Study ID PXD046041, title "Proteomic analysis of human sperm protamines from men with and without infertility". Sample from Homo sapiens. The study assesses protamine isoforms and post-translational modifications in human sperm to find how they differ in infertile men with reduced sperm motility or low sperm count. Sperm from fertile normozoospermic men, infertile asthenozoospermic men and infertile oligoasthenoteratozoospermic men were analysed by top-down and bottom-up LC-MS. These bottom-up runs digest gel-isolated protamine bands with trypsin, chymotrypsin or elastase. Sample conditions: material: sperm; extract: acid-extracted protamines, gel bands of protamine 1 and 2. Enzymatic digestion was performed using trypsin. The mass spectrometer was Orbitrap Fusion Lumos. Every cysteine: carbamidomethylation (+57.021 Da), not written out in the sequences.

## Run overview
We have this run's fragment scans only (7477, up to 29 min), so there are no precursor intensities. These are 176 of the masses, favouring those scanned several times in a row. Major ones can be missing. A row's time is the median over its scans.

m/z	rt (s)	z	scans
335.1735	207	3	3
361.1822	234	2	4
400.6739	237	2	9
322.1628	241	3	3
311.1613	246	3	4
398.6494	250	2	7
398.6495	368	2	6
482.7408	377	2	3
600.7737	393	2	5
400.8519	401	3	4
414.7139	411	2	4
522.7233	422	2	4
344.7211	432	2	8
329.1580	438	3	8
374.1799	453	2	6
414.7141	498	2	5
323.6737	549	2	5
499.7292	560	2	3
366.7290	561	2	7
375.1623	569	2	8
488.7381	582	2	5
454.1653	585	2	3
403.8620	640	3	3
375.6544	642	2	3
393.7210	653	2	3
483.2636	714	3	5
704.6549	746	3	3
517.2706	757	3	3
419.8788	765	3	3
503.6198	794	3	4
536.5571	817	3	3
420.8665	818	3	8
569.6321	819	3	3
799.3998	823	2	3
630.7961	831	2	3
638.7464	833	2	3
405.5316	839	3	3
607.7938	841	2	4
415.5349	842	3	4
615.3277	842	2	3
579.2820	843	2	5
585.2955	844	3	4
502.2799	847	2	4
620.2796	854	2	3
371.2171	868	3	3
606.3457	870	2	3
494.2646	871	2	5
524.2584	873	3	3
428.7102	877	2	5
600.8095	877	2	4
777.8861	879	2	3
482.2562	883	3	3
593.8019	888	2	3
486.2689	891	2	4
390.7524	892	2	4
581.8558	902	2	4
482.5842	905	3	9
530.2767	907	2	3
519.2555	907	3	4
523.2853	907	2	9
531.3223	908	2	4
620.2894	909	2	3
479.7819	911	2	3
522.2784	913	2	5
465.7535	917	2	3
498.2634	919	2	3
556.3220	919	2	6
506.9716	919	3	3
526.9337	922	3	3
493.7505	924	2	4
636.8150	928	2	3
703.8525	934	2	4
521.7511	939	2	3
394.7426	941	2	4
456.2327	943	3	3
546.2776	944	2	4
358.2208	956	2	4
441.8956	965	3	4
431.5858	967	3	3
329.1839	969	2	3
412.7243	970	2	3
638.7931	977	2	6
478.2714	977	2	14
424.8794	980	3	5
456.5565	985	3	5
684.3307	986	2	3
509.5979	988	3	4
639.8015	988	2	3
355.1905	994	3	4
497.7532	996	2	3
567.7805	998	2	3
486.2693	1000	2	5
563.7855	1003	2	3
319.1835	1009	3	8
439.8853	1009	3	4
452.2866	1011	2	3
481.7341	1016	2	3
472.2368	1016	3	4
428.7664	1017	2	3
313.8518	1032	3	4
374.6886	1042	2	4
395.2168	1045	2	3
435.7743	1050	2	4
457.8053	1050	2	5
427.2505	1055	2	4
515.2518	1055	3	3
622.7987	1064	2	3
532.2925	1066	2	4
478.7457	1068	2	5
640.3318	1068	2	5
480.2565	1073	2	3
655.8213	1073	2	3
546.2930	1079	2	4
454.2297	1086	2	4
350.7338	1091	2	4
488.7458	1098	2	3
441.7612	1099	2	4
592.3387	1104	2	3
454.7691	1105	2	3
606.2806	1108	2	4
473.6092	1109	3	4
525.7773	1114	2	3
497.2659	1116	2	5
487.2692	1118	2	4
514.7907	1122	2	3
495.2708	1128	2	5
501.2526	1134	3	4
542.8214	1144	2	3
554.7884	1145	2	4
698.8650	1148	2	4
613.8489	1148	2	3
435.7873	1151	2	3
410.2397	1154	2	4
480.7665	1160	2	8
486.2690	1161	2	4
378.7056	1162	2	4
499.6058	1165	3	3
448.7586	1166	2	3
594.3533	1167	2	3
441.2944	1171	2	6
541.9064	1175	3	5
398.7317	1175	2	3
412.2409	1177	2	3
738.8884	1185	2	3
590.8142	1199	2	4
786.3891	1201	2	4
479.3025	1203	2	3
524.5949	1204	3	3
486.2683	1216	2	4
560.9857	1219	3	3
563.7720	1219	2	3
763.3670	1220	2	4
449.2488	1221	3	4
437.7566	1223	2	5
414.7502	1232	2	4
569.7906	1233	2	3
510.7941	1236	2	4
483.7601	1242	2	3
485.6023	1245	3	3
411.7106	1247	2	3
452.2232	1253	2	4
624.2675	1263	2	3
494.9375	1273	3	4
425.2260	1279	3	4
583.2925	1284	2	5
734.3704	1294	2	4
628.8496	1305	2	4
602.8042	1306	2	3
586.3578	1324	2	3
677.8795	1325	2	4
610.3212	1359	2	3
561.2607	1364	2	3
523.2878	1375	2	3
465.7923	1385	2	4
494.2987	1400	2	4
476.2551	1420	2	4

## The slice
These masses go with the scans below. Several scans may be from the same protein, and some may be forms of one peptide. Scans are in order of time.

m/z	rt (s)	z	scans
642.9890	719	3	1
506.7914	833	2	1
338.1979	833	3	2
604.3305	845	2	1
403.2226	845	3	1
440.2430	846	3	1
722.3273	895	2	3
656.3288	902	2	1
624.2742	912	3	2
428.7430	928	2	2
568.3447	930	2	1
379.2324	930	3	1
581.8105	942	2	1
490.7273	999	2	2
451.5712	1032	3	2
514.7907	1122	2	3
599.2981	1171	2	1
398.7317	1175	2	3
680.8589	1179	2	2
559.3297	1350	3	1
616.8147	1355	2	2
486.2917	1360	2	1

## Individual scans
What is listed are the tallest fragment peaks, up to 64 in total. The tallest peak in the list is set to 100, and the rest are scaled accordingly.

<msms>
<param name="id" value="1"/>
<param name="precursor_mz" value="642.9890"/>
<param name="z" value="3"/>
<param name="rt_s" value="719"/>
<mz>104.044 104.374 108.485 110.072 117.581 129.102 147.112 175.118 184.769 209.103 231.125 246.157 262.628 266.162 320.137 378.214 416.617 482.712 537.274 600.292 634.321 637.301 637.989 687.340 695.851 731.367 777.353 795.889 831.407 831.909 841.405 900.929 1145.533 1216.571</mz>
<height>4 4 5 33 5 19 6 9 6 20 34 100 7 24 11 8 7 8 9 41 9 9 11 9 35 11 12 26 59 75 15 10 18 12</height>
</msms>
Annotated peaks: 246.157 y2, 831.909 y17++ isotope, 831.407 y17++, 600.292 b12++, 695.851 y14++, 110.072 H immonium, 795.889 y16++, 266.162 b2, 209.103 HA internal, 841.405 b17++, 731.367 y15++, 537.274 b5, 637.301 prec-NH3+++, 175.118 y1, 687.340 y14-NH3++, 634.321 b6
Top candidate: KHAEAPAGENPPRGPGDAR (prob. 90%)
Protein: Capping protein-inhibiting regulator of actin dynamics (CRACD, Q6ZU35)

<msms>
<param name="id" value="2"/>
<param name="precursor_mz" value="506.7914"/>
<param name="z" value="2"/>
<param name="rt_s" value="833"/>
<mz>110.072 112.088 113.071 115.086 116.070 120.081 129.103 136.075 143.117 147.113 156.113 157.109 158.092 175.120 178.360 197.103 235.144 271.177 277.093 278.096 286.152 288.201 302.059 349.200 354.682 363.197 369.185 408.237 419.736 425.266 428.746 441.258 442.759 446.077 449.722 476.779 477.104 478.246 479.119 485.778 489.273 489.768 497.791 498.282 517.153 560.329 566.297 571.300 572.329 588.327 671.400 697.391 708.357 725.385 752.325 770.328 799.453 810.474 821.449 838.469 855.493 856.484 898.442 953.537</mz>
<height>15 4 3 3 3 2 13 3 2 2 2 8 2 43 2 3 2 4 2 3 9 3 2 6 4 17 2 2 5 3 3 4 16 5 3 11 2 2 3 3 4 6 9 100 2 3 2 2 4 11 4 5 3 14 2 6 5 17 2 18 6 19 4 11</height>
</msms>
Annotated peaks: 498.282 prec-NH3++, 175.120 y1, 856.484 y7, 838.469 b7, 363.197 b6++, 810.474 a7, 110.072 H immonium, 725.385 b6, 588.327 b5, 286.152 b5-NH3++, 497.791 prec-H2O++, 157.109 y1-H2O, 419.736 b7++, 697.391 a6, 799.453 y6, 572.329 y4, 112.088 R-NH3 immonium, 671.400 y5, 354.682 b6-NH3++, 441.258 b4, 271.177 y2-NH3, 428.746 y7++, 708.357 b6-NH3, 425.266 y3, 288.201 y2, 560.329 a5, 197.103 b2-NH3, 571.300 b5-NH3, 408.237 y3-NH3, 120.081 F immonium, 158.092 y1-NH3, 821.449 b7-NH3
Top candidate: RGQVFHLR (prob. 99%)
Protein: Protein-glutamine gamma-glutamyltransferase 4 (TGM4, P49221)

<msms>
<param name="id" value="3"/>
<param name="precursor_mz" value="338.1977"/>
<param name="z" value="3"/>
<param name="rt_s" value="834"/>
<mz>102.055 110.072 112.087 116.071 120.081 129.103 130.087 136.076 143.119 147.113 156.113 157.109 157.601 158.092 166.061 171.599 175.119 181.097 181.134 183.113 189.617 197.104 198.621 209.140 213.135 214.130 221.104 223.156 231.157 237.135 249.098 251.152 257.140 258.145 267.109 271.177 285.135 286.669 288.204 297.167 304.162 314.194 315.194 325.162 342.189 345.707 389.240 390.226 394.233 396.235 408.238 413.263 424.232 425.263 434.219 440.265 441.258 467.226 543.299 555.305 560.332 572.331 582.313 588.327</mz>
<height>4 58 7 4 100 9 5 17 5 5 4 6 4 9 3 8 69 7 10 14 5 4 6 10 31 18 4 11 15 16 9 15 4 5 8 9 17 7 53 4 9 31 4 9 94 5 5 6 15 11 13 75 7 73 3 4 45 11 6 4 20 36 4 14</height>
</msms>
The same neutral mass as scan 2, at another charge and at about the same time. Recurring here: that scan's b4, b5, y1, y2, y3 and y4.
Annotated peaks: 120.081 F immonium, 342.189 b3, 413.263 a4, 425.263 y3, 175.119 y1, 110.072 H immonium, 288.204 y2, 441.258 b4, 572.331 y4, 213.135 y3++, 314.194 a3, 560.332 a5, 214.130 b2, 285.135 FH internal, 251.152 HL internal, 588.327 b5, 408.238 y3-NH3, 223.156 HL-CO internal, 271.177 y2-NH3, 158.092 y1-NH3, 325.162 b3-NH3, 171.599 b3++, 112.087 R-NH3 immonium, 424.232 b4-NH3, 286.669 y4++, 157.109 y1-H2O, 197.104 b2-NH3, 257.140 FH-CO internal, 555.305 y4-NH3
Top candidate: RGQVFHLR (prob. 99%)
Protein: Protein-glutamine gamma-glutamyltransferase 4 (TGM4, P49221)

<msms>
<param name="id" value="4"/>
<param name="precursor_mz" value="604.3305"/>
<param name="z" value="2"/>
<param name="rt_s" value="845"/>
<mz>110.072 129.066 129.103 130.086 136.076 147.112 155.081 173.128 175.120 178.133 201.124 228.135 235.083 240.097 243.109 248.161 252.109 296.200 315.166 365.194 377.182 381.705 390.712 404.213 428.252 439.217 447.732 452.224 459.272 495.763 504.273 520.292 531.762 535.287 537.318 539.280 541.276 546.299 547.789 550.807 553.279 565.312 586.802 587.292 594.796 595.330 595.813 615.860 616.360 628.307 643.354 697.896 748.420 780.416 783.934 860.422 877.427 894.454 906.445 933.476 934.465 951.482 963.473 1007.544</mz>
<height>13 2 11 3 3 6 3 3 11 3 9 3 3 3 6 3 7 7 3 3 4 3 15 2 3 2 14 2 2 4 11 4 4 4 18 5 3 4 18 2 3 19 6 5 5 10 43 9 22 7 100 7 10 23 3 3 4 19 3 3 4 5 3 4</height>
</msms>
Annotated peaks: 643.354 y6, 595.813 prec-NH3++, 780.416 y7, 894.454 y8, 565.312 b5, 547.789 y10++, 537.318 a5, 390.712 y7++, 447.732 y8++, 110.072 H immonium, 175.120 y1, 504.273 y9++, 595.330 prec-H2O++, 201.124 b2, 252.109 NH internal, 296.200 b3-H2O, 539.280 y10-NH3++, 1007.544 y9, 495.763 y9-NH3++, 546.299 y5, 934.465 b9, 877.427 y8-NH3, 315.166 SIN internal, 365.194 INH internal, 173.128 a2, 428.252 b4, 381.705 y7-H2O++, 228.135 IN internal, 860.422 b8-NH3, 439.217 y8-NH3++, 459.272 y4, 452.224 SINH internal
Top candidate: LSINHPSQGVR (prob. 99%)
Protein: Spermatogenesis-associated protein 19, mitochondrial (SPATA19, Q7Z5L4)

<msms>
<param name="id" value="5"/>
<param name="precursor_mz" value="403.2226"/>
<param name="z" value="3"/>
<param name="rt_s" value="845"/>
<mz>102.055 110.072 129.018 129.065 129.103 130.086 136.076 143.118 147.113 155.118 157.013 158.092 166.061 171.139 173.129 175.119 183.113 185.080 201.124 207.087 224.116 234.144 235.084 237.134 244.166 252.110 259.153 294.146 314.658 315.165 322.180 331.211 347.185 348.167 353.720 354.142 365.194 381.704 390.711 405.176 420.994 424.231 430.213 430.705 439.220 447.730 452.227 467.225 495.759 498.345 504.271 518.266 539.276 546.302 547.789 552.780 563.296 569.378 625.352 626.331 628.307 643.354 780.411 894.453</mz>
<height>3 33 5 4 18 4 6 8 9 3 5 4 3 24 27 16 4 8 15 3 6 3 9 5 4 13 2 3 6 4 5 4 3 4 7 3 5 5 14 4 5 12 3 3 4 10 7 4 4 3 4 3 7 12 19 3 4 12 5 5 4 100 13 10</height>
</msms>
Same neutral mass as scan 4, at another charge and at about the same time. Recurring here: scan 4's y5, y6, y7, y7++, y8, y8++, y9++ and y10++.
Annotated peaks: 643.354 y6, 110.072 H immonium, 173.129 a2, 547.789 y10++, 175.119 y1, 201.124 b2, 390.711 y7++, 252.110 NH internal, 780.411 y7, 546.302 y5, 447.730 y8++, 894.453 y8, 539.276 y10-NH3++, 452.227 SINH internal, 224.116 NH-CO internal, 322.180 y6++, 381.704 y7-H2O++, 365.194 INH internal, 626.331 y6-NH3, 439.220 y8-NH3++, 183.113 b2-H2O, 331.211 y3, 315.165 SIN internal, 495.759 y9-NH3++, 158.092 y1-NH3, 504.271 y9++
Top candidate: LSINHPSQGVR (prob. 99%)
Protein: Spermatogenesis-associated protein 19, mitochondrial (SPATA19, Q7Z5L4)

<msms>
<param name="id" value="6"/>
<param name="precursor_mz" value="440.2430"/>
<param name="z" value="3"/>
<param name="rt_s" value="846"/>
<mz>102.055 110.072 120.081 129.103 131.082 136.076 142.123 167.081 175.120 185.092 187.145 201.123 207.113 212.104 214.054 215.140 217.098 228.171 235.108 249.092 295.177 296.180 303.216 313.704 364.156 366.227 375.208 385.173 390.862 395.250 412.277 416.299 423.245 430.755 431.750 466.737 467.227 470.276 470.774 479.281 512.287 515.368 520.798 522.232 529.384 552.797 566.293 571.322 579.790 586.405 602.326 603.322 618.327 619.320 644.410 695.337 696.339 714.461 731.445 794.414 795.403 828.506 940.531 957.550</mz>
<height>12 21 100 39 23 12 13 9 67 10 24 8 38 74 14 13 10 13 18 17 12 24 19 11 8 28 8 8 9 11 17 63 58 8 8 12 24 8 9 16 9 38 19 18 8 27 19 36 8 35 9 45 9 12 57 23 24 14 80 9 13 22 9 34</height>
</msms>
Annotated peaks: 175.120 y1, 416.299 y3, 603.322 y10++, 571.322 y10-CH4SO++, 586.405 y5, 957.550 y8, 552.797 y9++, 187.145 a2, 828.506 y7, 520.798 y9-CH4SO++, 303.216 y2, 479.281 y8++, 714.461 y6, 215.140 b2, 102.055 E immonium, 470.774 y8-H2O++ isotope, 940.531 y8-NH3, 470.276 y8-H2O++, 529.384 y4
Top candidate: ITM[Oxidation]ENQGILKR (prob. 99%)
Protein: Sperm axonemal maintenance protein CFAP97D1 (CFAP97D1, B2RV13)

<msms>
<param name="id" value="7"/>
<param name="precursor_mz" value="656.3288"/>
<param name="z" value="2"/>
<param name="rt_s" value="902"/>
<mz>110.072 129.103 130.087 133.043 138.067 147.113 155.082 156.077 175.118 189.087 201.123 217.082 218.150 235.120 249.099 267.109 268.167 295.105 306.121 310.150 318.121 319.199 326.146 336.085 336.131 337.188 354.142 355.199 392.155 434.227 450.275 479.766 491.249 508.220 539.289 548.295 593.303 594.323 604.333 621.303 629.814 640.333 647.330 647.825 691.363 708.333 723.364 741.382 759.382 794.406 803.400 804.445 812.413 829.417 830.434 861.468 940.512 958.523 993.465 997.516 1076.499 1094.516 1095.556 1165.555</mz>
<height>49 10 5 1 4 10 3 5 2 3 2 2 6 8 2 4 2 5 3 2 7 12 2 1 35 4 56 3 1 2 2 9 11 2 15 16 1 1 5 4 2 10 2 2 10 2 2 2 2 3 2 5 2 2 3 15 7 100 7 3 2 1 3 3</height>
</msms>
Annotated peaks: 958.523 y10, 354.142 b3, 110.072 H immonium, 336.131 b3-H2O, 548.295 y11++, 539.289 y11-H2O++, 861.468 y9, 319.199 y3, 491.249 y5, 147.113 y1, 129.103 y1-H2O, 691.363 y7, 479.766 y10++, 235.120 HP internal, 940.512 y10-H2O, 993.465 b10, 218.150 y2, 130.087 y1-NH3, 604.333 y6, 804.445 y8, 267.109 EH internal, 621.303 b6, 155.082 PG internal, 355.199 PGLS internal, 189.087 a2, 1165.555 b12, 268.167 PGL internal, 647.825 prec-NH3++, 326.146 a3, 1076.499 b11-H2O, 508.220 b5, 803.400 b8-H2O, 708.333 b7, 201.123 y2-NH3, 217.082 b2, 434.227 y4, 249.099 EH-H2O internal, 647.330 prec-H2O++, 1094.516 b11, 593.303 a6
Top candidate: SEHPGLSIGDTAK (prob. 99%)
Protein: High mobility group protein B2 (HMGB2, P26583)

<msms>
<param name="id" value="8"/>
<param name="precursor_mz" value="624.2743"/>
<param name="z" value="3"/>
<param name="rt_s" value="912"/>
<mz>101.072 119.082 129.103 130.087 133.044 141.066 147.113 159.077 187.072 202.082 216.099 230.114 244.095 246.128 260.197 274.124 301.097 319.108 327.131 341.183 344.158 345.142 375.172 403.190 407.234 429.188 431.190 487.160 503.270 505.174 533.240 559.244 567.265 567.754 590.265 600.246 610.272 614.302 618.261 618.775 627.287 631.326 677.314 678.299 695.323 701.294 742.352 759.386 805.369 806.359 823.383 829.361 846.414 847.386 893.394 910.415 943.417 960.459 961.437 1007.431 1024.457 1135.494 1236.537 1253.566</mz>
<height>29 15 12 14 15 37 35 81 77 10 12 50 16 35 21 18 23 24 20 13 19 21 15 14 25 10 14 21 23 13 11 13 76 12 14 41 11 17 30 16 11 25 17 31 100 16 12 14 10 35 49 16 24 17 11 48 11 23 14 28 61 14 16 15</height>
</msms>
Annotated peaks: 695.323 y5, 159.077 a2, 187.072 b2, 567.265 y4, 1024.457 y8, 230.114 TQ internal, 823.383 y6, 910.415 y7, 600.246 b6-H2O, 806.359 y6-NH3, 147.113 y1, 246.128 CI-CO internal, 678.299 y5-NH3, 618.261 b6, 101.072 Q immonium, 1007.431 y8-NH3, 631.326 y5-CH4SO, 407.234 y3, 846.414 y7-CH4SO, 319.108 GTC internal, 960.459 y8-CH4SO, 301.097 GTC-H2O internal, 503.270 y4-CH4SO, 345.142 b4, 260.197 y2, 487.160 b5-H2O, 327.131 b4-H2O, 344.158 TQN internal, 274.124 CI internal, 618.775 y10-NH3++, 701.294 b7-H2O, 829.361 b8-H2O, 244.095 b3, 1236.537 y10-NH3, 133.044 C(cam) immonium, 1253.566 y10, 375.172 TCI internal, 431.190 TQNS internal, 759.386 y6-CH4SO, 590.265 a6, 1135.494 y9-NH3, 130.087 y1-NH3, 505.174 b5, 216.099 a3, 129.103 y1-H2O, 567.754 y9-H2O++, 893.394 y7-NH3, 627.287 y10++, 805.369 y13-H2O++, 202.082 NS internal
Top candidate: GEGTCITQNSQQCM[Oxidation]LK (prob. 99%)
Protein: Acrosomal protein SP-10 (ACRV1, P26436)

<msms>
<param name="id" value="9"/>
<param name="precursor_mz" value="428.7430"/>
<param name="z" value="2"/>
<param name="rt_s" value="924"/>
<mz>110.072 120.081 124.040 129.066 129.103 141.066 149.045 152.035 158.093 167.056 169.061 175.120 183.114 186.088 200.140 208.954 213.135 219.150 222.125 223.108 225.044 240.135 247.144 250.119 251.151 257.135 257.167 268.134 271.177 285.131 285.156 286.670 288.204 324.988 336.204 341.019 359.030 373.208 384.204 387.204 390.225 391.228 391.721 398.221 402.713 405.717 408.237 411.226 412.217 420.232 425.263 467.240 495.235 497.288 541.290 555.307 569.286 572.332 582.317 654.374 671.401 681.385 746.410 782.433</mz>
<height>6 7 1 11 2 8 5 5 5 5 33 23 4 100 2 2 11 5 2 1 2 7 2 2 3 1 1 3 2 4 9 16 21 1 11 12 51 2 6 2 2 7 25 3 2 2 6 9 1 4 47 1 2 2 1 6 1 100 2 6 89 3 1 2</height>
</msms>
Against scan 2, this peptide measures about 156.10 Da lighter. The peaks in common include that scan's y1, y2, y3, y4 and y5. Shifted by that mass: scan 2's b4 to 285.156 (b3 here), b6 to 569.286 (b5 here).
Annotated peaks: 186.088 b2, 572.332 y4, 671.401 y5, 425.263 y3, 169.061 b2-NH3, 391.721 y6-NH3++, 175.120 y1, 288.204 y2, 286.670 y4++, 336.204 y5++, 285.156 b3, 120.081 F immonium, 384.204 VFH internal, 654.374 y5-NH3, 110.072 H immonium, 408.237 y3-NH3, 555.307 y4-NH3, 158.093 a2, 219.150 VF-CO internal, 420.232 prec-NH3++, 398.221 FHL internal, 268.134 b3-NH3, 251.151 HL internal, 782.433 y6-NH3, 271.177 y2-NH3, 247.144 VF internal, 497.288 VFHL internal, 569.286 b5, 541.290 a5
Top candidate: GQVFHLR (prob. 99%)
Protein: Protein-glutamine gamma-glutamyltransferase 4 (TGM4, P49221)

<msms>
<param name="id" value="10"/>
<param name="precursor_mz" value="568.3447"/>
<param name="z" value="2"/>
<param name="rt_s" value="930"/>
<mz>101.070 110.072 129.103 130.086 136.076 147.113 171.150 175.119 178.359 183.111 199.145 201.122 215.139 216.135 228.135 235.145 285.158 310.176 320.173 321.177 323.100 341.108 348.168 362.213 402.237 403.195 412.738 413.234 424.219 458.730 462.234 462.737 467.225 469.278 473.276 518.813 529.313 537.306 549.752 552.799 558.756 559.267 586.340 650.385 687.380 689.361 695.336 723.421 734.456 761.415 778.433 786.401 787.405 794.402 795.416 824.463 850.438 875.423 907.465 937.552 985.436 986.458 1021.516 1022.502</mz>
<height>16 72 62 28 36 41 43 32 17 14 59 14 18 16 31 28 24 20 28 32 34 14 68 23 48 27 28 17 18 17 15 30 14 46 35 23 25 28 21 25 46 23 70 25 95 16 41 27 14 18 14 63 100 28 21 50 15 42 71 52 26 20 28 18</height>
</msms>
Annotated peaks: 110.072 H immonium, 129.103 y1-H2O, 199.145 b2, 937.552 y9, 824.463 y8, 402.237 y4, 469.278 y9++, 171.150 a2, 147.113 y1, 473.276 y5, 228.135 y5-H2O++, 412.738 y8++, 130.086 y1-NH3, 723.421 y7, 362.213 y7++, 518.813 y10++, 734.456 b7
Top candidate: VVITHLAPGTK (prob. 99%)
Protein: Calcium-regulated heat-stable protein 1 (CARHSP1, Q9Y2V2)

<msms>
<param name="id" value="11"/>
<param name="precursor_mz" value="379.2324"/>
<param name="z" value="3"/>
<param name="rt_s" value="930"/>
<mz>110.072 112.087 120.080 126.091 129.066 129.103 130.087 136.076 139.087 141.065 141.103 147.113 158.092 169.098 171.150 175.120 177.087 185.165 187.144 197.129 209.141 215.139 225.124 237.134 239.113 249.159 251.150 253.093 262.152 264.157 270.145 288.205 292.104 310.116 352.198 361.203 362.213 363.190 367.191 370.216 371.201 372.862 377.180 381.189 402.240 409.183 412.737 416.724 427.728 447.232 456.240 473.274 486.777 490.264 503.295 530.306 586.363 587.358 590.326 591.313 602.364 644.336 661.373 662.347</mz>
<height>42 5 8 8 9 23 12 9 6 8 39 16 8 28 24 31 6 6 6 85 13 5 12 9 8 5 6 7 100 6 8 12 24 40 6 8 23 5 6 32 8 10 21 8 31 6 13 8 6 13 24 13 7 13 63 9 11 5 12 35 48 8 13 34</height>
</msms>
Same neutral mass as scan 10, at another charge and at about the same time. Recurring here: that scan's y1, y4, y5, y7++ and y8++.
Annotated peaks: 110.072 H immonium, 402.240 y4, 171.150 a2, 362.213 y7++, 129.103 y1-H2O, 147.113 y1, 412.737 y8++, 473.274 y5, 130.087 y1-NH3, 586.363 y6
Top candidate: VVITHLAPGTK (prob. 95%)
Protein: Calcium-regulated heat-stable protein 1 (CARHSP1, Q9Y2V2)

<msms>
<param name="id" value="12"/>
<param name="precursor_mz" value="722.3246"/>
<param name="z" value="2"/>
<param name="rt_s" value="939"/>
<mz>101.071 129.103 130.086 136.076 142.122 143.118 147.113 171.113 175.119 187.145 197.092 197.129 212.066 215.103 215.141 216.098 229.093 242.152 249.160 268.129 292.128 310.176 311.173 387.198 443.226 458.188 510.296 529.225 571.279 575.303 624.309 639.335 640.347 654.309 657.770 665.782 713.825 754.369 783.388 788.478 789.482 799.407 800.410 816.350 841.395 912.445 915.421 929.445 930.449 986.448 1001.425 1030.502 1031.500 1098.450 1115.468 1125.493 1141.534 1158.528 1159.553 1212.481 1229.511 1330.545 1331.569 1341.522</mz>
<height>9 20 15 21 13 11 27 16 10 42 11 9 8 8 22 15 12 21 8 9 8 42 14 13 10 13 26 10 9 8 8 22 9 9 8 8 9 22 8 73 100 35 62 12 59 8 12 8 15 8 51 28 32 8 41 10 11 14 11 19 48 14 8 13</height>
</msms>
Annotated peaks: 841.395 y7, 1001.425 y8, 1229.511 y10, 187.145 a2, 310.176 y2, 1115.468 y9, 147.113 y1, 510.296 y4, 754.369 y6, 639.335 y5, 215.141 b2, 136.076 Y immonium, 129.103 y1-H2O, 1212.481 y10-NH3, 216.098 TN internal, 130.086 y1-NH3, 311.173 b3-H2O, 229.093 NN internal, 443.226 b4, 197.129 b2-H2O, 1098.450 y9-NH3, 665.782 y11++
Top candidate: LTNNCSDESLYK (prob. 99%)
Protein: Sperm-associated microtubule inner protein 10 (SPMIP10, Q6ZNM6)

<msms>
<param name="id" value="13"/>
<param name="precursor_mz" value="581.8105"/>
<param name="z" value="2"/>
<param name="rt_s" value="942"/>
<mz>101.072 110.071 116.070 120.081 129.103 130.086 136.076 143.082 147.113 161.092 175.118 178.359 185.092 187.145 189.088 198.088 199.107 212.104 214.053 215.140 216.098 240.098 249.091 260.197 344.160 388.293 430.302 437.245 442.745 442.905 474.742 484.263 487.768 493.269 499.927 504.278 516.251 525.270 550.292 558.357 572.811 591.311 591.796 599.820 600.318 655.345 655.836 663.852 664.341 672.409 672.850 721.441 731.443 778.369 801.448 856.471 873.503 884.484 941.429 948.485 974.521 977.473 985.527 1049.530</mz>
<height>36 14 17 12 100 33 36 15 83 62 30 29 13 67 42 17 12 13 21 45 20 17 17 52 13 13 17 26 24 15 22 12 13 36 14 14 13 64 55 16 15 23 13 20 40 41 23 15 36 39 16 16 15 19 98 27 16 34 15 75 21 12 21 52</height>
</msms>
Against scan 6, this peptide measures about 156.10 Da lighter. Recurring here: scan 6's b2. Moved by the same mass: that scan's y2 to 147.113 (y1 here), y3 to 260.197 (y2 here), y5 to 430.302 (y4 here), y6 to 558.357 (y5 here), y7 to 672.409 (y6 here).
Annotated peaks: 129.103 y1-H2O, 801.448 y7, 147.113 y1, 948.485 y8, 187.145 a2, 525.270 y9++, 1049.530 y9, 260.197 y2, 215.140 b2, 672.409 y6, 101.072 Q immonium, 493.269 y9-CH4SO++, 884.484 y8-CH4SO, 130.086 y1-NH3, 442.745 y8-CH4SO++, 474.742 y8++, 985.527 y9-CH4SO, 430.302 y4, 558.357 y5, 572.811 prec-H2O++
Top candidate: ITM[Oxidation]ENQGILK (prob. 99%)
Protein: Sperm axonemal maintenance protein CFAP97D1 (CFAP97D1, B2RV13)

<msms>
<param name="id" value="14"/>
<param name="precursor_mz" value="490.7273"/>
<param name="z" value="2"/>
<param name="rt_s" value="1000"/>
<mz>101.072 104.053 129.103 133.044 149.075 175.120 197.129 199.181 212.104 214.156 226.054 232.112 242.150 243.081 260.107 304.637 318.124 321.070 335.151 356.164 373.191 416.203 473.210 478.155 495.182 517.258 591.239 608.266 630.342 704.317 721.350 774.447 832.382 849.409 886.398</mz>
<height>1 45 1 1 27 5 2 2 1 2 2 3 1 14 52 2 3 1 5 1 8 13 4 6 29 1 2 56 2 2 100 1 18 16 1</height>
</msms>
Annotated peaks: 721.350 y5, 608.266 y4, 260.107 b2, 104.053 M immonium, 495.182 y3, 832.382 y6-NH3, 849.409 y6, 243.081 b2-NH3, 373.191 b3, 478.155 y3-NH3, 175.120 y1, 335.151 y2, 318.124 y2-NH3, 232.112 a2, 304.637 y4++, 214.156 QI-CO internal, 591.239 y4-NH3, 242.150 QI internal, 133.044 C(cam) immonium, 101.072 Q immonium, 356.164 b3-NH3, 321.070 CC internal
Top candidate: MQIICCR (prob. 99%)
Protein: Acrosomal protein SP-10 (ACRV1, P26436)

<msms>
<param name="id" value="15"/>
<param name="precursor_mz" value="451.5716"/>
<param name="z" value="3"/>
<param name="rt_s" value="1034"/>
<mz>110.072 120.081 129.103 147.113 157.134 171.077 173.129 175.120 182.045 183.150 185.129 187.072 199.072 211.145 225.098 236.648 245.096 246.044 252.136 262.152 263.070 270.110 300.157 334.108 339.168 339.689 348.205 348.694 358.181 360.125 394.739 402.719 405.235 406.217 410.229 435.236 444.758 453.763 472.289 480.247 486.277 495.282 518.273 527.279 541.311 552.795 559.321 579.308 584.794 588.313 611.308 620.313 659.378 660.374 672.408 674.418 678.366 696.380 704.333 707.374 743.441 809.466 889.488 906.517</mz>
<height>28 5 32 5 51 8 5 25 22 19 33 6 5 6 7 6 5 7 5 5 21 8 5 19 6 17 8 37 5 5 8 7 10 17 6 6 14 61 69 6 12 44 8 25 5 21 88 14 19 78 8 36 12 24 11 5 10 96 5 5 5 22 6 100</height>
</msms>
Annotated peaks: 906.517 y8, 696.380 y6, 559.321 y5, 588.313 y11-CH4SO++, 472.289 y4, 453.763 y8++, 157.134 a2, 495.282 y9-CH4SO++, 348.694 y6++, 620.313 y11++, 185.129 b2, 110.072 H immonium, 527.279 y9++, 175.120 y1, 809.466 y7, 263.070 DM[Oxidation] internal, 552.795 y10-CH4SO++, 584.794 y10++, 334.108 ADM[Oxidation] internal, 183.150 PL-CO internal, 339.689 y6-H2O++, 444.758 y8-H2O++, 678.366 y6-H2O, 405.235 y7++, 518.273 y9-H2O++, 611.308 y11-H2O++, 348.205 PLH internal, 225.098 HS internal, 211.145 PL internal, 236.648 y4++, 435.236 PLHS internal, 187.072 AD internal, 480.247 b5-CH4SO, 889.488 y8-NH3, 262.152 y2, 245.096 M[Oxidation]P internal, 300.157 b3, 360.125 DM[Oxidation]P internal, 358.181 M[Oxidation]PL internal, 541.311 y5-H2O
Top candidate: IADM[Oxidation]PLHSPLSR (prob. 99%)
Protein: Sperm-associated microtubule inner protein 10 (SPMIP10, Q6ZNM6)

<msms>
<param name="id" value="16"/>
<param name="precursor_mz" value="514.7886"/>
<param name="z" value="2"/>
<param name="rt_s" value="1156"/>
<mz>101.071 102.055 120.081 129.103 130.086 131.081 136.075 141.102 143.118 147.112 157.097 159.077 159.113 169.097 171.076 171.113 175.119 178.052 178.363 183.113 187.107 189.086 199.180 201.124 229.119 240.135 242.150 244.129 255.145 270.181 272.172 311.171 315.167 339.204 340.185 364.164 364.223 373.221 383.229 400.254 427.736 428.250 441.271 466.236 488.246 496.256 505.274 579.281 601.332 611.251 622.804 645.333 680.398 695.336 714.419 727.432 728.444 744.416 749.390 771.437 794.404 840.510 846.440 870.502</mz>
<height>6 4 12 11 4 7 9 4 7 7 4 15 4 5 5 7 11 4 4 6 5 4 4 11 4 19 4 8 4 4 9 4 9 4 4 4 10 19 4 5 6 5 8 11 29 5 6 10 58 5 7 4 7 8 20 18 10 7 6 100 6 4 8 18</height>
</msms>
Annotated peaks: 771.437 y7, 601.332 y5, 488.246 y4, 714.419 y6, 373.221 y3, 240.135 b3-H2O, 870.502 y8, 159.077 b2, 201.124 LD-CO internal, 129.103 VG-CO internal, 175.119 y1, 315.167 b4, 272.172 y2, 244.129 SVG internal, 171.113 GL internal, 131.081 a2, 143.118 GL-CO internal, 400.254 a5, 428.250 b5, 187.107 SV internal, 169.097 SV-H2O internal, 159.113 SV-CO internal, 270.181 VGL internal, 255.145 y2-NH3, 157.097 VG internal, 229.119 LD internal
Top candidate: ASVGLLDTPR (prob. 99%)
Protein: Calcium-regulated heat-stable protein 1 (CARHSP1, Q9Y2V2)

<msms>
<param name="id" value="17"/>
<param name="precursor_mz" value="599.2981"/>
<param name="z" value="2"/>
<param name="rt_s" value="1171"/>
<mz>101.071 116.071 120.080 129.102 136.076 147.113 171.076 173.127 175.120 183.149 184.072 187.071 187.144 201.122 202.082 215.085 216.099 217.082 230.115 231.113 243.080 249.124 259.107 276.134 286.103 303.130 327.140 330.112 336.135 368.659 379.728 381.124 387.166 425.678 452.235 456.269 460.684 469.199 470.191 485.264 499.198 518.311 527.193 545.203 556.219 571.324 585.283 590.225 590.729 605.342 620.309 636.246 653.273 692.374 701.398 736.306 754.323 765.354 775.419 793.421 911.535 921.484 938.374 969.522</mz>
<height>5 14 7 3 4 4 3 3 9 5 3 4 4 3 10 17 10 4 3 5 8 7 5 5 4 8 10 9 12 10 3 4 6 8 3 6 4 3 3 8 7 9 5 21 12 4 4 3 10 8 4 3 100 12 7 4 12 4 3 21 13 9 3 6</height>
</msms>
Annotated peaks: 793.421 y7, 692.374 y6, 175.120 y1, 921.484 y8, 518.311 y4, 605.342 y5, 249.124 a2, 120.080 F immonium, 387.166 b3-H2O, 101.071 Q immonium, 259.107 b2-H2O, 775.419 y7-H2O, 452.235 y8-H2O++
Top candidate: EFQTSSPVFR (prob. 99%)
Protein: Protein-glutamine gamma-glutamyltransferase 4 (TGM4, P49221)

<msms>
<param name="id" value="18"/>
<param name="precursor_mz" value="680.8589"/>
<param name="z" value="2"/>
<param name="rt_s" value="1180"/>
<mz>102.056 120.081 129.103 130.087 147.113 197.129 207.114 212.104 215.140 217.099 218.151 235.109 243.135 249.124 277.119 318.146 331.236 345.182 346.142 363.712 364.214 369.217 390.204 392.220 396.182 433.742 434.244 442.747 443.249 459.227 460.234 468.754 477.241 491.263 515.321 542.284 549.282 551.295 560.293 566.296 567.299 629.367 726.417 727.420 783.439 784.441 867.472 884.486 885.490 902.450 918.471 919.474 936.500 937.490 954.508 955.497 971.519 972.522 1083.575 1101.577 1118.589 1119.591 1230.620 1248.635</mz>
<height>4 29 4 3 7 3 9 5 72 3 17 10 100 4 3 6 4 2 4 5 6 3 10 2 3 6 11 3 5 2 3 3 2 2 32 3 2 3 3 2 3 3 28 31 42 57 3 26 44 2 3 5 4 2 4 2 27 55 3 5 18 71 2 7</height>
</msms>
Annotated peaks: 243.135 b2, 215.140 a2, 783.439 y8, 515.321 y5, 120.081 F immonium, 726.417 y7, 971.519 y10, 884.486 y9, 1118.589 y11, 218.151 y2, 390.204 b3, 235.109 FS internal, 207.114 FS-CO internal, 147.113 y1, 433.742 y9-H2O++, 363.712 y7++, 212.104 PN internal, 249.124 EF-CO internal, 129.103 y1-H2O, 102.056 E immonium, 331.236 y3, 217.099 FS-H2O internal, 442.747 y9++, 130.087 y1-NH3, 629.367 y6, 277.119 EF internal, 369.217 PSIA internal, 459.227 b4-H2O, 392.220 y8++, 477.241 b4
Top candidate: LEFSTGPNPSIAK (prob. 99%)
Protein: Protein-glutamine gamma-glutamyltransferase 4 (TGM4, P49221)

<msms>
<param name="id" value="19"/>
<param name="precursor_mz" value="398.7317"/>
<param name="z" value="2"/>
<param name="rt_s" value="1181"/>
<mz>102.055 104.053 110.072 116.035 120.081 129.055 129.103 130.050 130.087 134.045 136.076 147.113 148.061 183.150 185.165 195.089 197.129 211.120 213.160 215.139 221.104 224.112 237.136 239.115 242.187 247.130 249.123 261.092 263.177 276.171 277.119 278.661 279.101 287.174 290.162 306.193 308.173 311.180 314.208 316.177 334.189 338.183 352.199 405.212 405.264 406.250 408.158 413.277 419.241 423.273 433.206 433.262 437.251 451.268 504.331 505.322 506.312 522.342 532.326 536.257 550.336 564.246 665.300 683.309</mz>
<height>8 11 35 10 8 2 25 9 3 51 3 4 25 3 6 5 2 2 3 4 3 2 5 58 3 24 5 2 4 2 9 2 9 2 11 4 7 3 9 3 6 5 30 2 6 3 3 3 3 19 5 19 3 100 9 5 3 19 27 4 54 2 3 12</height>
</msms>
Annotated peaks: 451.268 b4, 239.115 b2, 550.336 b5, 134.045 y1, 110.072 H immonium, 352.199 b3, 532.326 b5-H2O, 247.130 y2, 522.342 a5, 423.273 a4, 116.035 y1-H2O, 314.208 TLV internal, 185.165 LV-CO internal, 334.189 b3-H2O, 215.139 TL internal, 221.104 b2-H2O, 213.160 LV internal, 413.277 TLVV internal, 211.120 a2, 197.129 TL-H2O internal
Top candidate: HTLVVLD (prob. 95%)
Protein: Protein-glutamine gamma-glutamyltransferase 4 (TGM4, P49221)

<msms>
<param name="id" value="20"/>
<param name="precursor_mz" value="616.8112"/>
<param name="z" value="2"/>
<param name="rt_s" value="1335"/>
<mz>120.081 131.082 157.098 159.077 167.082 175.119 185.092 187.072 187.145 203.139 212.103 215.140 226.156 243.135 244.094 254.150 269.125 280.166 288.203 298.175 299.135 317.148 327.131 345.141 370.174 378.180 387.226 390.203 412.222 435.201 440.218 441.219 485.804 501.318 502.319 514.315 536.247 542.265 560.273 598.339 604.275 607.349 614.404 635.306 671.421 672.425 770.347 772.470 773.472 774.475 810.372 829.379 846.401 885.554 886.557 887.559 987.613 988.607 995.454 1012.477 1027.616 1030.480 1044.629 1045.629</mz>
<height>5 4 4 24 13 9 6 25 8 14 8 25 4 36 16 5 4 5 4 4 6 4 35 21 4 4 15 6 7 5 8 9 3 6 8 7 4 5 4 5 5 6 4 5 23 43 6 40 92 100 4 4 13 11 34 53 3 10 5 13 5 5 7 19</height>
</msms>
Compared with scan 18, the neutral mass is about 128.10 Da lighter. Shared peaks include scan 18's b2 and b3. Moved by the same mass: scan 18's y3 to 203.139 (y2 here), y5 to 387.226 (y4 here).
Annotated peaks: 243.135 b2, 215.140 a2, 387.226 y4, 203.139 y2, 846.401 b8, 1012.477 b10-H2O, 390.203 b3, 1030.480 b10, 635.306 b6, 120.081 F immonium, 829.379 b8-NH3, 560.273 b5-H2O
Top candidate: LEFSTGPNPSIA (prob. 75%)
Protein: Protein-glutamine gamma-glutamyltransferase 4 (TGM4, P49221), if the peptide is right

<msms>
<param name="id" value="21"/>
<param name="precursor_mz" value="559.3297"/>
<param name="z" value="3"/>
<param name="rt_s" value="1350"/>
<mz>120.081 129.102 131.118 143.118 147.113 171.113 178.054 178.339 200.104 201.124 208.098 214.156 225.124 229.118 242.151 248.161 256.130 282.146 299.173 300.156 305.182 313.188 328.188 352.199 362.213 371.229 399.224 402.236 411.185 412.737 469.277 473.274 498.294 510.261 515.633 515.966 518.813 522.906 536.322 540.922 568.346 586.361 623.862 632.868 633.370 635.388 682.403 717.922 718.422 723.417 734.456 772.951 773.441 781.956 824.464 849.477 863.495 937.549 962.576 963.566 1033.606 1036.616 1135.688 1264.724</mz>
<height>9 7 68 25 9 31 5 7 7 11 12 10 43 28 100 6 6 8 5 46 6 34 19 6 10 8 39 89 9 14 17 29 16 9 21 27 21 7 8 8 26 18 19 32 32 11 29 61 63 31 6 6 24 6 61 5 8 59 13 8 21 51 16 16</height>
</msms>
Compared with scan 11, this peptide measures about 540.29 Da heavier. The peaks in common include that scan's y1, y4, y5, y6, y7++ and y8++.
Annotated peaks: 242.151 b2, 402.236 y4, 718.422 y14++ isotope, 717.922 y14++, 824.464 y8, 937.549 y9, 1036.616 y10, 300.156 AVE internal, 225.124 b2-NH3, 399.224 AVEV internal, 313.188 b3, 633.370 y12++ isotope, 632.868 y12++, 171.113 AV internal, 723.417 y7, 473.274 y5, 682.403 y13++, 229.118 VE internal, 568.346 y11++, 143.118 AV-CO internal, 773.441 y15-NH3++, 518.813 y10++, 328.188 VEV internal, 623.862 y12-H2O++, 586.361 y6, 469.277 y9++, 1135.688 y11, 1264.724 y12, 412.737 y8++, 201.124 VE-CO internal, 362.213 y7++, 214.156 a2, 147.113 y1, 282.146 AVE-H2O internal, 200.104 QA internal, 129.102 y1-H2O, 352.199 ITH internal, 772.951 y15-H2O++, 248.161 y2, 781.956 y15++, 305.182 y3, 256.130 PGT internal, 299.173 QAV internal
Top candidate: LQAVEVVITHLAPGTK (prob. 99%)
Protein: Calcium-regulated heat-stable protein 1 (CARHSP1, Q9Y2V2)

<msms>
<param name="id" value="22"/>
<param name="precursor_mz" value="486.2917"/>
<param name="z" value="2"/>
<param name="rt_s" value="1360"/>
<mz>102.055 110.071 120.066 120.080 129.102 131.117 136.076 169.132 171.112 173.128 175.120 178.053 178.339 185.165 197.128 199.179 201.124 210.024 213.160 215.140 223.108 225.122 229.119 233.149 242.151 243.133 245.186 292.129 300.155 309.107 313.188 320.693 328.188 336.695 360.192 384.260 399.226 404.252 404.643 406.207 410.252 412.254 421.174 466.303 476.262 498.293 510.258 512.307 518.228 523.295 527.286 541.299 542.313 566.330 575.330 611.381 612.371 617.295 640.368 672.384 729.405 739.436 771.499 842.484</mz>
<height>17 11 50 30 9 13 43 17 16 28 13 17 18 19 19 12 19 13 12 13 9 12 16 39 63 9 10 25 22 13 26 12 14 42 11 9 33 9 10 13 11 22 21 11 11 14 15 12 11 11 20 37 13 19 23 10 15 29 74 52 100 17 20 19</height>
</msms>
Compared with scan 21, this peptide measures about 704.40 Da lighter. Recurring here: that scan's b2 and b3. Moved by the same mass: scan 21's y8 to 120.066 (y1 here), y9 to 233.149 (y2 here).
Annotated peaks: 640.368 b6, 242.151 b2, 120.066 y1, 233.149 y2, 541.299 b5, 399.226 AVEV internal, 313.188 b3, 300.155 AVE internal, 412.254 b4, 102.055 y1-H2O, 739.436 b7, 612.371 a6, 328.188 VEV internal, 542.313 y5-H2O, 215.140 y2-H2O, 225.122 b2-NH3, 523.295 b5-H2O, 384.260 a4
Top candidate: LQAVEVVIT (prob. 99%)
Protein: Calcium-regulated heat-stable protein 1 (CARHSP1, Q9Y2V2)

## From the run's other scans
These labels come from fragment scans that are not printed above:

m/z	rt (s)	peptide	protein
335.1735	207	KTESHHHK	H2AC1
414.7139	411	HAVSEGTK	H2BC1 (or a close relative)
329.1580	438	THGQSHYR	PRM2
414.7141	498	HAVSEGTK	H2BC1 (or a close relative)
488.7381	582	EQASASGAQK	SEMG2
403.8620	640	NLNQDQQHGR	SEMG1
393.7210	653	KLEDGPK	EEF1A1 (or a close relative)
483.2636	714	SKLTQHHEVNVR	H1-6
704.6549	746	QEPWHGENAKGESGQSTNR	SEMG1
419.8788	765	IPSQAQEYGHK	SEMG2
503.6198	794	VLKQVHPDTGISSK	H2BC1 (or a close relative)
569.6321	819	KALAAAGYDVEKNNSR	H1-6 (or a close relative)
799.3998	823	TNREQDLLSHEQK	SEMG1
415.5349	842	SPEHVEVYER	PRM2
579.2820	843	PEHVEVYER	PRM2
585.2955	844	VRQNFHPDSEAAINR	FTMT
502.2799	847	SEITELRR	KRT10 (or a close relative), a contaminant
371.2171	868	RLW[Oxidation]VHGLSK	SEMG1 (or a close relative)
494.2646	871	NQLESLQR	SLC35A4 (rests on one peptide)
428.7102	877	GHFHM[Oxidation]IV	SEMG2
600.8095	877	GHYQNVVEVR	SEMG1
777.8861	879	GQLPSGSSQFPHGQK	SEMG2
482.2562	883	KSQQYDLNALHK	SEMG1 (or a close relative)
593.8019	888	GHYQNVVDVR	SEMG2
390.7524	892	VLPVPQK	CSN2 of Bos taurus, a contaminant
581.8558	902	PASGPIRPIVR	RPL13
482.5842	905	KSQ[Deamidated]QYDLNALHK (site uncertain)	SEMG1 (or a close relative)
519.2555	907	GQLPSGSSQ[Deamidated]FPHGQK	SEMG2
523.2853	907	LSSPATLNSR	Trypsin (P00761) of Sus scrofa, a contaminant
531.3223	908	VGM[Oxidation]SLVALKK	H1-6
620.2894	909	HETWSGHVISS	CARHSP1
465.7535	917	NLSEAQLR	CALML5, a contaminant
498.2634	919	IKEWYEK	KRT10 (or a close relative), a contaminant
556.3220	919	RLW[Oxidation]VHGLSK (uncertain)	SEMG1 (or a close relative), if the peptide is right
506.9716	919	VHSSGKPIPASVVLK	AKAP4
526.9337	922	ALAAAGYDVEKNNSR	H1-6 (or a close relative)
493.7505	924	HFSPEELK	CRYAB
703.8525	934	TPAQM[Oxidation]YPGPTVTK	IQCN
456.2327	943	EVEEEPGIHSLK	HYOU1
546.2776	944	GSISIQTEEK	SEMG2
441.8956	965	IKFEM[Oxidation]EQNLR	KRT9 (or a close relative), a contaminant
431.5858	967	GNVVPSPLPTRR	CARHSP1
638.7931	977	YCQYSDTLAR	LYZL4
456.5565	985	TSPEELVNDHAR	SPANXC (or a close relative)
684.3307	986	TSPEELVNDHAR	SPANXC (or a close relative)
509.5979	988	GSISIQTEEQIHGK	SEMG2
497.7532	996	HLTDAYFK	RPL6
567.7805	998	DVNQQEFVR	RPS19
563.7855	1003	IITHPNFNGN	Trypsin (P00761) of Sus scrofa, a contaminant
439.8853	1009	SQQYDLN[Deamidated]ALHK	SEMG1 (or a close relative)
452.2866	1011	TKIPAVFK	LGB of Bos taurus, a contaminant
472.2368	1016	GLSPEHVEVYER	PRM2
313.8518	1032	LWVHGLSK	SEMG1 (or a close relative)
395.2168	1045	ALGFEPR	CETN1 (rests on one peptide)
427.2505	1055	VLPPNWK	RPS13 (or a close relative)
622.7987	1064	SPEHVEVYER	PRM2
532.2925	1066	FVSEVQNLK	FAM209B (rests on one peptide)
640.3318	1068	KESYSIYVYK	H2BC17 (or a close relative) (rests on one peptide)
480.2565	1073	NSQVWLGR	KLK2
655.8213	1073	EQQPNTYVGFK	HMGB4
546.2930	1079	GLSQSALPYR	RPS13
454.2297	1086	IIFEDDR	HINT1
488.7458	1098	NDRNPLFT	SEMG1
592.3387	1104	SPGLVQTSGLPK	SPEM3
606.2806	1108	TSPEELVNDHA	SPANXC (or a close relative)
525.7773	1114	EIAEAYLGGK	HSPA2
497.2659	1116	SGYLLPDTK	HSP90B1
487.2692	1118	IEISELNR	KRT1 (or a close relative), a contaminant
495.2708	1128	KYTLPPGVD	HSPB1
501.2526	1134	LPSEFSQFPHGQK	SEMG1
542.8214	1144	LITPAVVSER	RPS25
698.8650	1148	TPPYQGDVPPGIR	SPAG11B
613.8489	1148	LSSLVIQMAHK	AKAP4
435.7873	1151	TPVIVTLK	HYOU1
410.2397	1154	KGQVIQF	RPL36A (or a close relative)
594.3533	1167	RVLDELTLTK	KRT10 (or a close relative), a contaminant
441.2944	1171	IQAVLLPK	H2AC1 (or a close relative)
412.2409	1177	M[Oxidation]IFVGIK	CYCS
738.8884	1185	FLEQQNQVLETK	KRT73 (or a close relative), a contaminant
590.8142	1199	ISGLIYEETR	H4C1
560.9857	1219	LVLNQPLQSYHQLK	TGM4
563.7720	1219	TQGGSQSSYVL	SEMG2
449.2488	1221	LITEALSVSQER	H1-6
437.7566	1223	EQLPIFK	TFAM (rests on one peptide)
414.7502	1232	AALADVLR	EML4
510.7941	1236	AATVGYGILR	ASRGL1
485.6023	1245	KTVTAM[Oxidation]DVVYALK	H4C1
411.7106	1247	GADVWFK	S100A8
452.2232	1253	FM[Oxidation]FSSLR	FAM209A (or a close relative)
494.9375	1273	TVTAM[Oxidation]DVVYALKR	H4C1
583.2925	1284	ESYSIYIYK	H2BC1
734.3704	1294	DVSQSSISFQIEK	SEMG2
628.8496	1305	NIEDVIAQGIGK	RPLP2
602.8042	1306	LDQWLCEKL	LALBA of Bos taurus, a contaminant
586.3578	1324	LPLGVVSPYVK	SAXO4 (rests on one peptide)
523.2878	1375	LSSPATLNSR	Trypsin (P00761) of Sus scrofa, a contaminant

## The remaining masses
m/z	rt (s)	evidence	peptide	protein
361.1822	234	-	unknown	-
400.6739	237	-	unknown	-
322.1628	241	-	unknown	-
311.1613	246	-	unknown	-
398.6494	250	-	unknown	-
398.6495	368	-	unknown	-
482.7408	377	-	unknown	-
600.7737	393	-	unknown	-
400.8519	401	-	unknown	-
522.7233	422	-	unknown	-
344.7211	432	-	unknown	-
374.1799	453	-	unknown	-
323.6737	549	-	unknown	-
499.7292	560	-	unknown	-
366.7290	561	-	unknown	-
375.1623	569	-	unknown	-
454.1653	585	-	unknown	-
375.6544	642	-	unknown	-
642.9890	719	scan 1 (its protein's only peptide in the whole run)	KHAEAPAGENPPRGPGDAR	CRACD (rests on one peptide)
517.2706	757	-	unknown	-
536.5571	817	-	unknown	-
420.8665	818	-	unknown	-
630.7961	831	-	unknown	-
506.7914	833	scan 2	RGQVFHLR	TGM4
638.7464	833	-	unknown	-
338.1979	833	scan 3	RGQVFHLR	TGM4
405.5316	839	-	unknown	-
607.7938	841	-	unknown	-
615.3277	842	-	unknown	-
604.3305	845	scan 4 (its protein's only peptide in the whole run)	LSINHPSQGVR	SPATA19 (rests on one peptide)
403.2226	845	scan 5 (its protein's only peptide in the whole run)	LSINHPSQGVR	SPATA19 (rests on one peptide)
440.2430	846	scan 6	ITM[Oxidation]ENQGILKR	CFAP97D1
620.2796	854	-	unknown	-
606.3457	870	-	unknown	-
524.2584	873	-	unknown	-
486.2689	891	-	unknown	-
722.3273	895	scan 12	LTNNCSDESLYK	SPMIP10
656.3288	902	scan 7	SEHPGLSIGDTAK	HMGB2
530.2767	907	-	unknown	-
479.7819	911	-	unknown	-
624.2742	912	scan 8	GEGTCITQNSQQCM[Oxidation]LK	ACRV1
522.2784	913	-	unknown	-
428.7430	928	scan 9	GQVFHLR	TGM4
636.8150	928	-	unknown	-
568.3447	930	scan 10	VVITHLAPGTK	CARHSP1
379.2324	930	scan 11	VVITHLAPGTK	CARHSP1
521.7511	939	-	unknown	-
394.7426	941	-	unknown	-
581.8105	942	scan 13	ITM[Oxidation]ENQGILK	CFAP97D1
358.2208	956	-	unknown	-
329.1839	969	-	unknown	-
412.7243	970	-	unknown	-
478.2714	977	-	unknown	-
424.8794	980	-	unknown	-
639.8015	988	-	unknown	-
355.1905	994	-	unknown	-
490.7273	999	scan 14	MQIICCR	ACRV1
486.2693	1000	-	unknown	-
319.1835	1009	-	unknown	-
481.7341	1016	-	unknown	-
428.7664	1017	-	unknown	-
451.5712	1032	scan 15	IADM[Oxidation]PLHSPLSR	SPMIP10
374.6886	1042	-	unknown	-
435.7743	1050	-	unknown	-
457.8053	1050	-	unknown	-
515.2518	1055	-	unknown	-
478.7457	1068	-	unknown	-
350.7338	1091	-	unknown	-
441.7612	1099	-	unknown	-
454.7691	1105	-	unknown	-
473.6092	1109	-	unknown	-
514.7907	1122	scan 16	ASVGLLDTPR	CARHSP1
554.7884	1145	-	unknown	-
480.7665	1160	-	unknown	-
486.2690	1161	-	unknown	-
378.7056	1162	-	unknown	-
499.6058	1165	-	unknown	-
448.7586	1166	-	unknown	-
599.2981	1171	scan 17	EFQTSSPVFR	TGM4
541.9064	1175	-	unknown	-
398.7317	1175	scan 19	HTLVVLD	TGM4
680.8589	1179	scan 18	LEFSTGPNPSIAK	TGM4
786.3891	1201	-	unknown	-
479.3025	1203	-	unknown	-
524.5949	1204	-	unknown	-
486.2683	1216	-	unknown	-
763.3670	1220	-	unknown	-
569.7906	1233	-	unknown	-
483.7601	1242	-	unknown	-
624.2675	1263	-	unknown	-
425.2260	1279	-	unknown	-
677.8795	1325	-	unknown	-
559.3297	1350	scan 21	LQAVEVVITHLAPGTK	CARHSP1
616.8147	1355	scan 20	LEFSTGPNPSIA (uncertain)	TGM4, if the peptide is right
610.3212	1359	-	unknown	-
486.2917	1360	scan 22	LQAVEVVIT	CARHSP1
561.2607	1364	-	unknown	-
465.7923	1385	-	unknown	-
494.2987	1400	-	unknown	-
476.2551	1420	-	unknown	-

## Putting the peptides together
- Scans 2, 3, 9, 17, 18 and 19: 5 peptides of Protein-glutamine gamma-glutamyltransferase 4 (TGM4, P49221). These scans cover residues 28-45 and 60-79 of its 684 residues. Scan 20 may belong here too.
- Scans 6 and 13: 2 peptides of Sperm axonemal maintenance protein CFAP97D1 (CFAP97D1, B2RV13). These scans cover residues 118-128 of its 164 residues.
- Scans 8 and 14: 2 peptides of Acrosomal protein SP-10 (ACRV1, P26436). These scans cover residues 205-220 and 251-257 of its 265 residues.
- Scans 10, 11, 16, 21 and 22: 4 peptides of Calcium-regulated heat-stable protein 1 (CARHSP1, Q9Y2V2). These scans cover residues 16-25 and 121-136 of its 147 residues.
- Scans 12 and 15: 2 peptides of Sperm-associated microtubule inner protein 10 (SPMIP10, Q6ZNM6). These scans cover residues 14-25 and 108-119 of its 134 residues.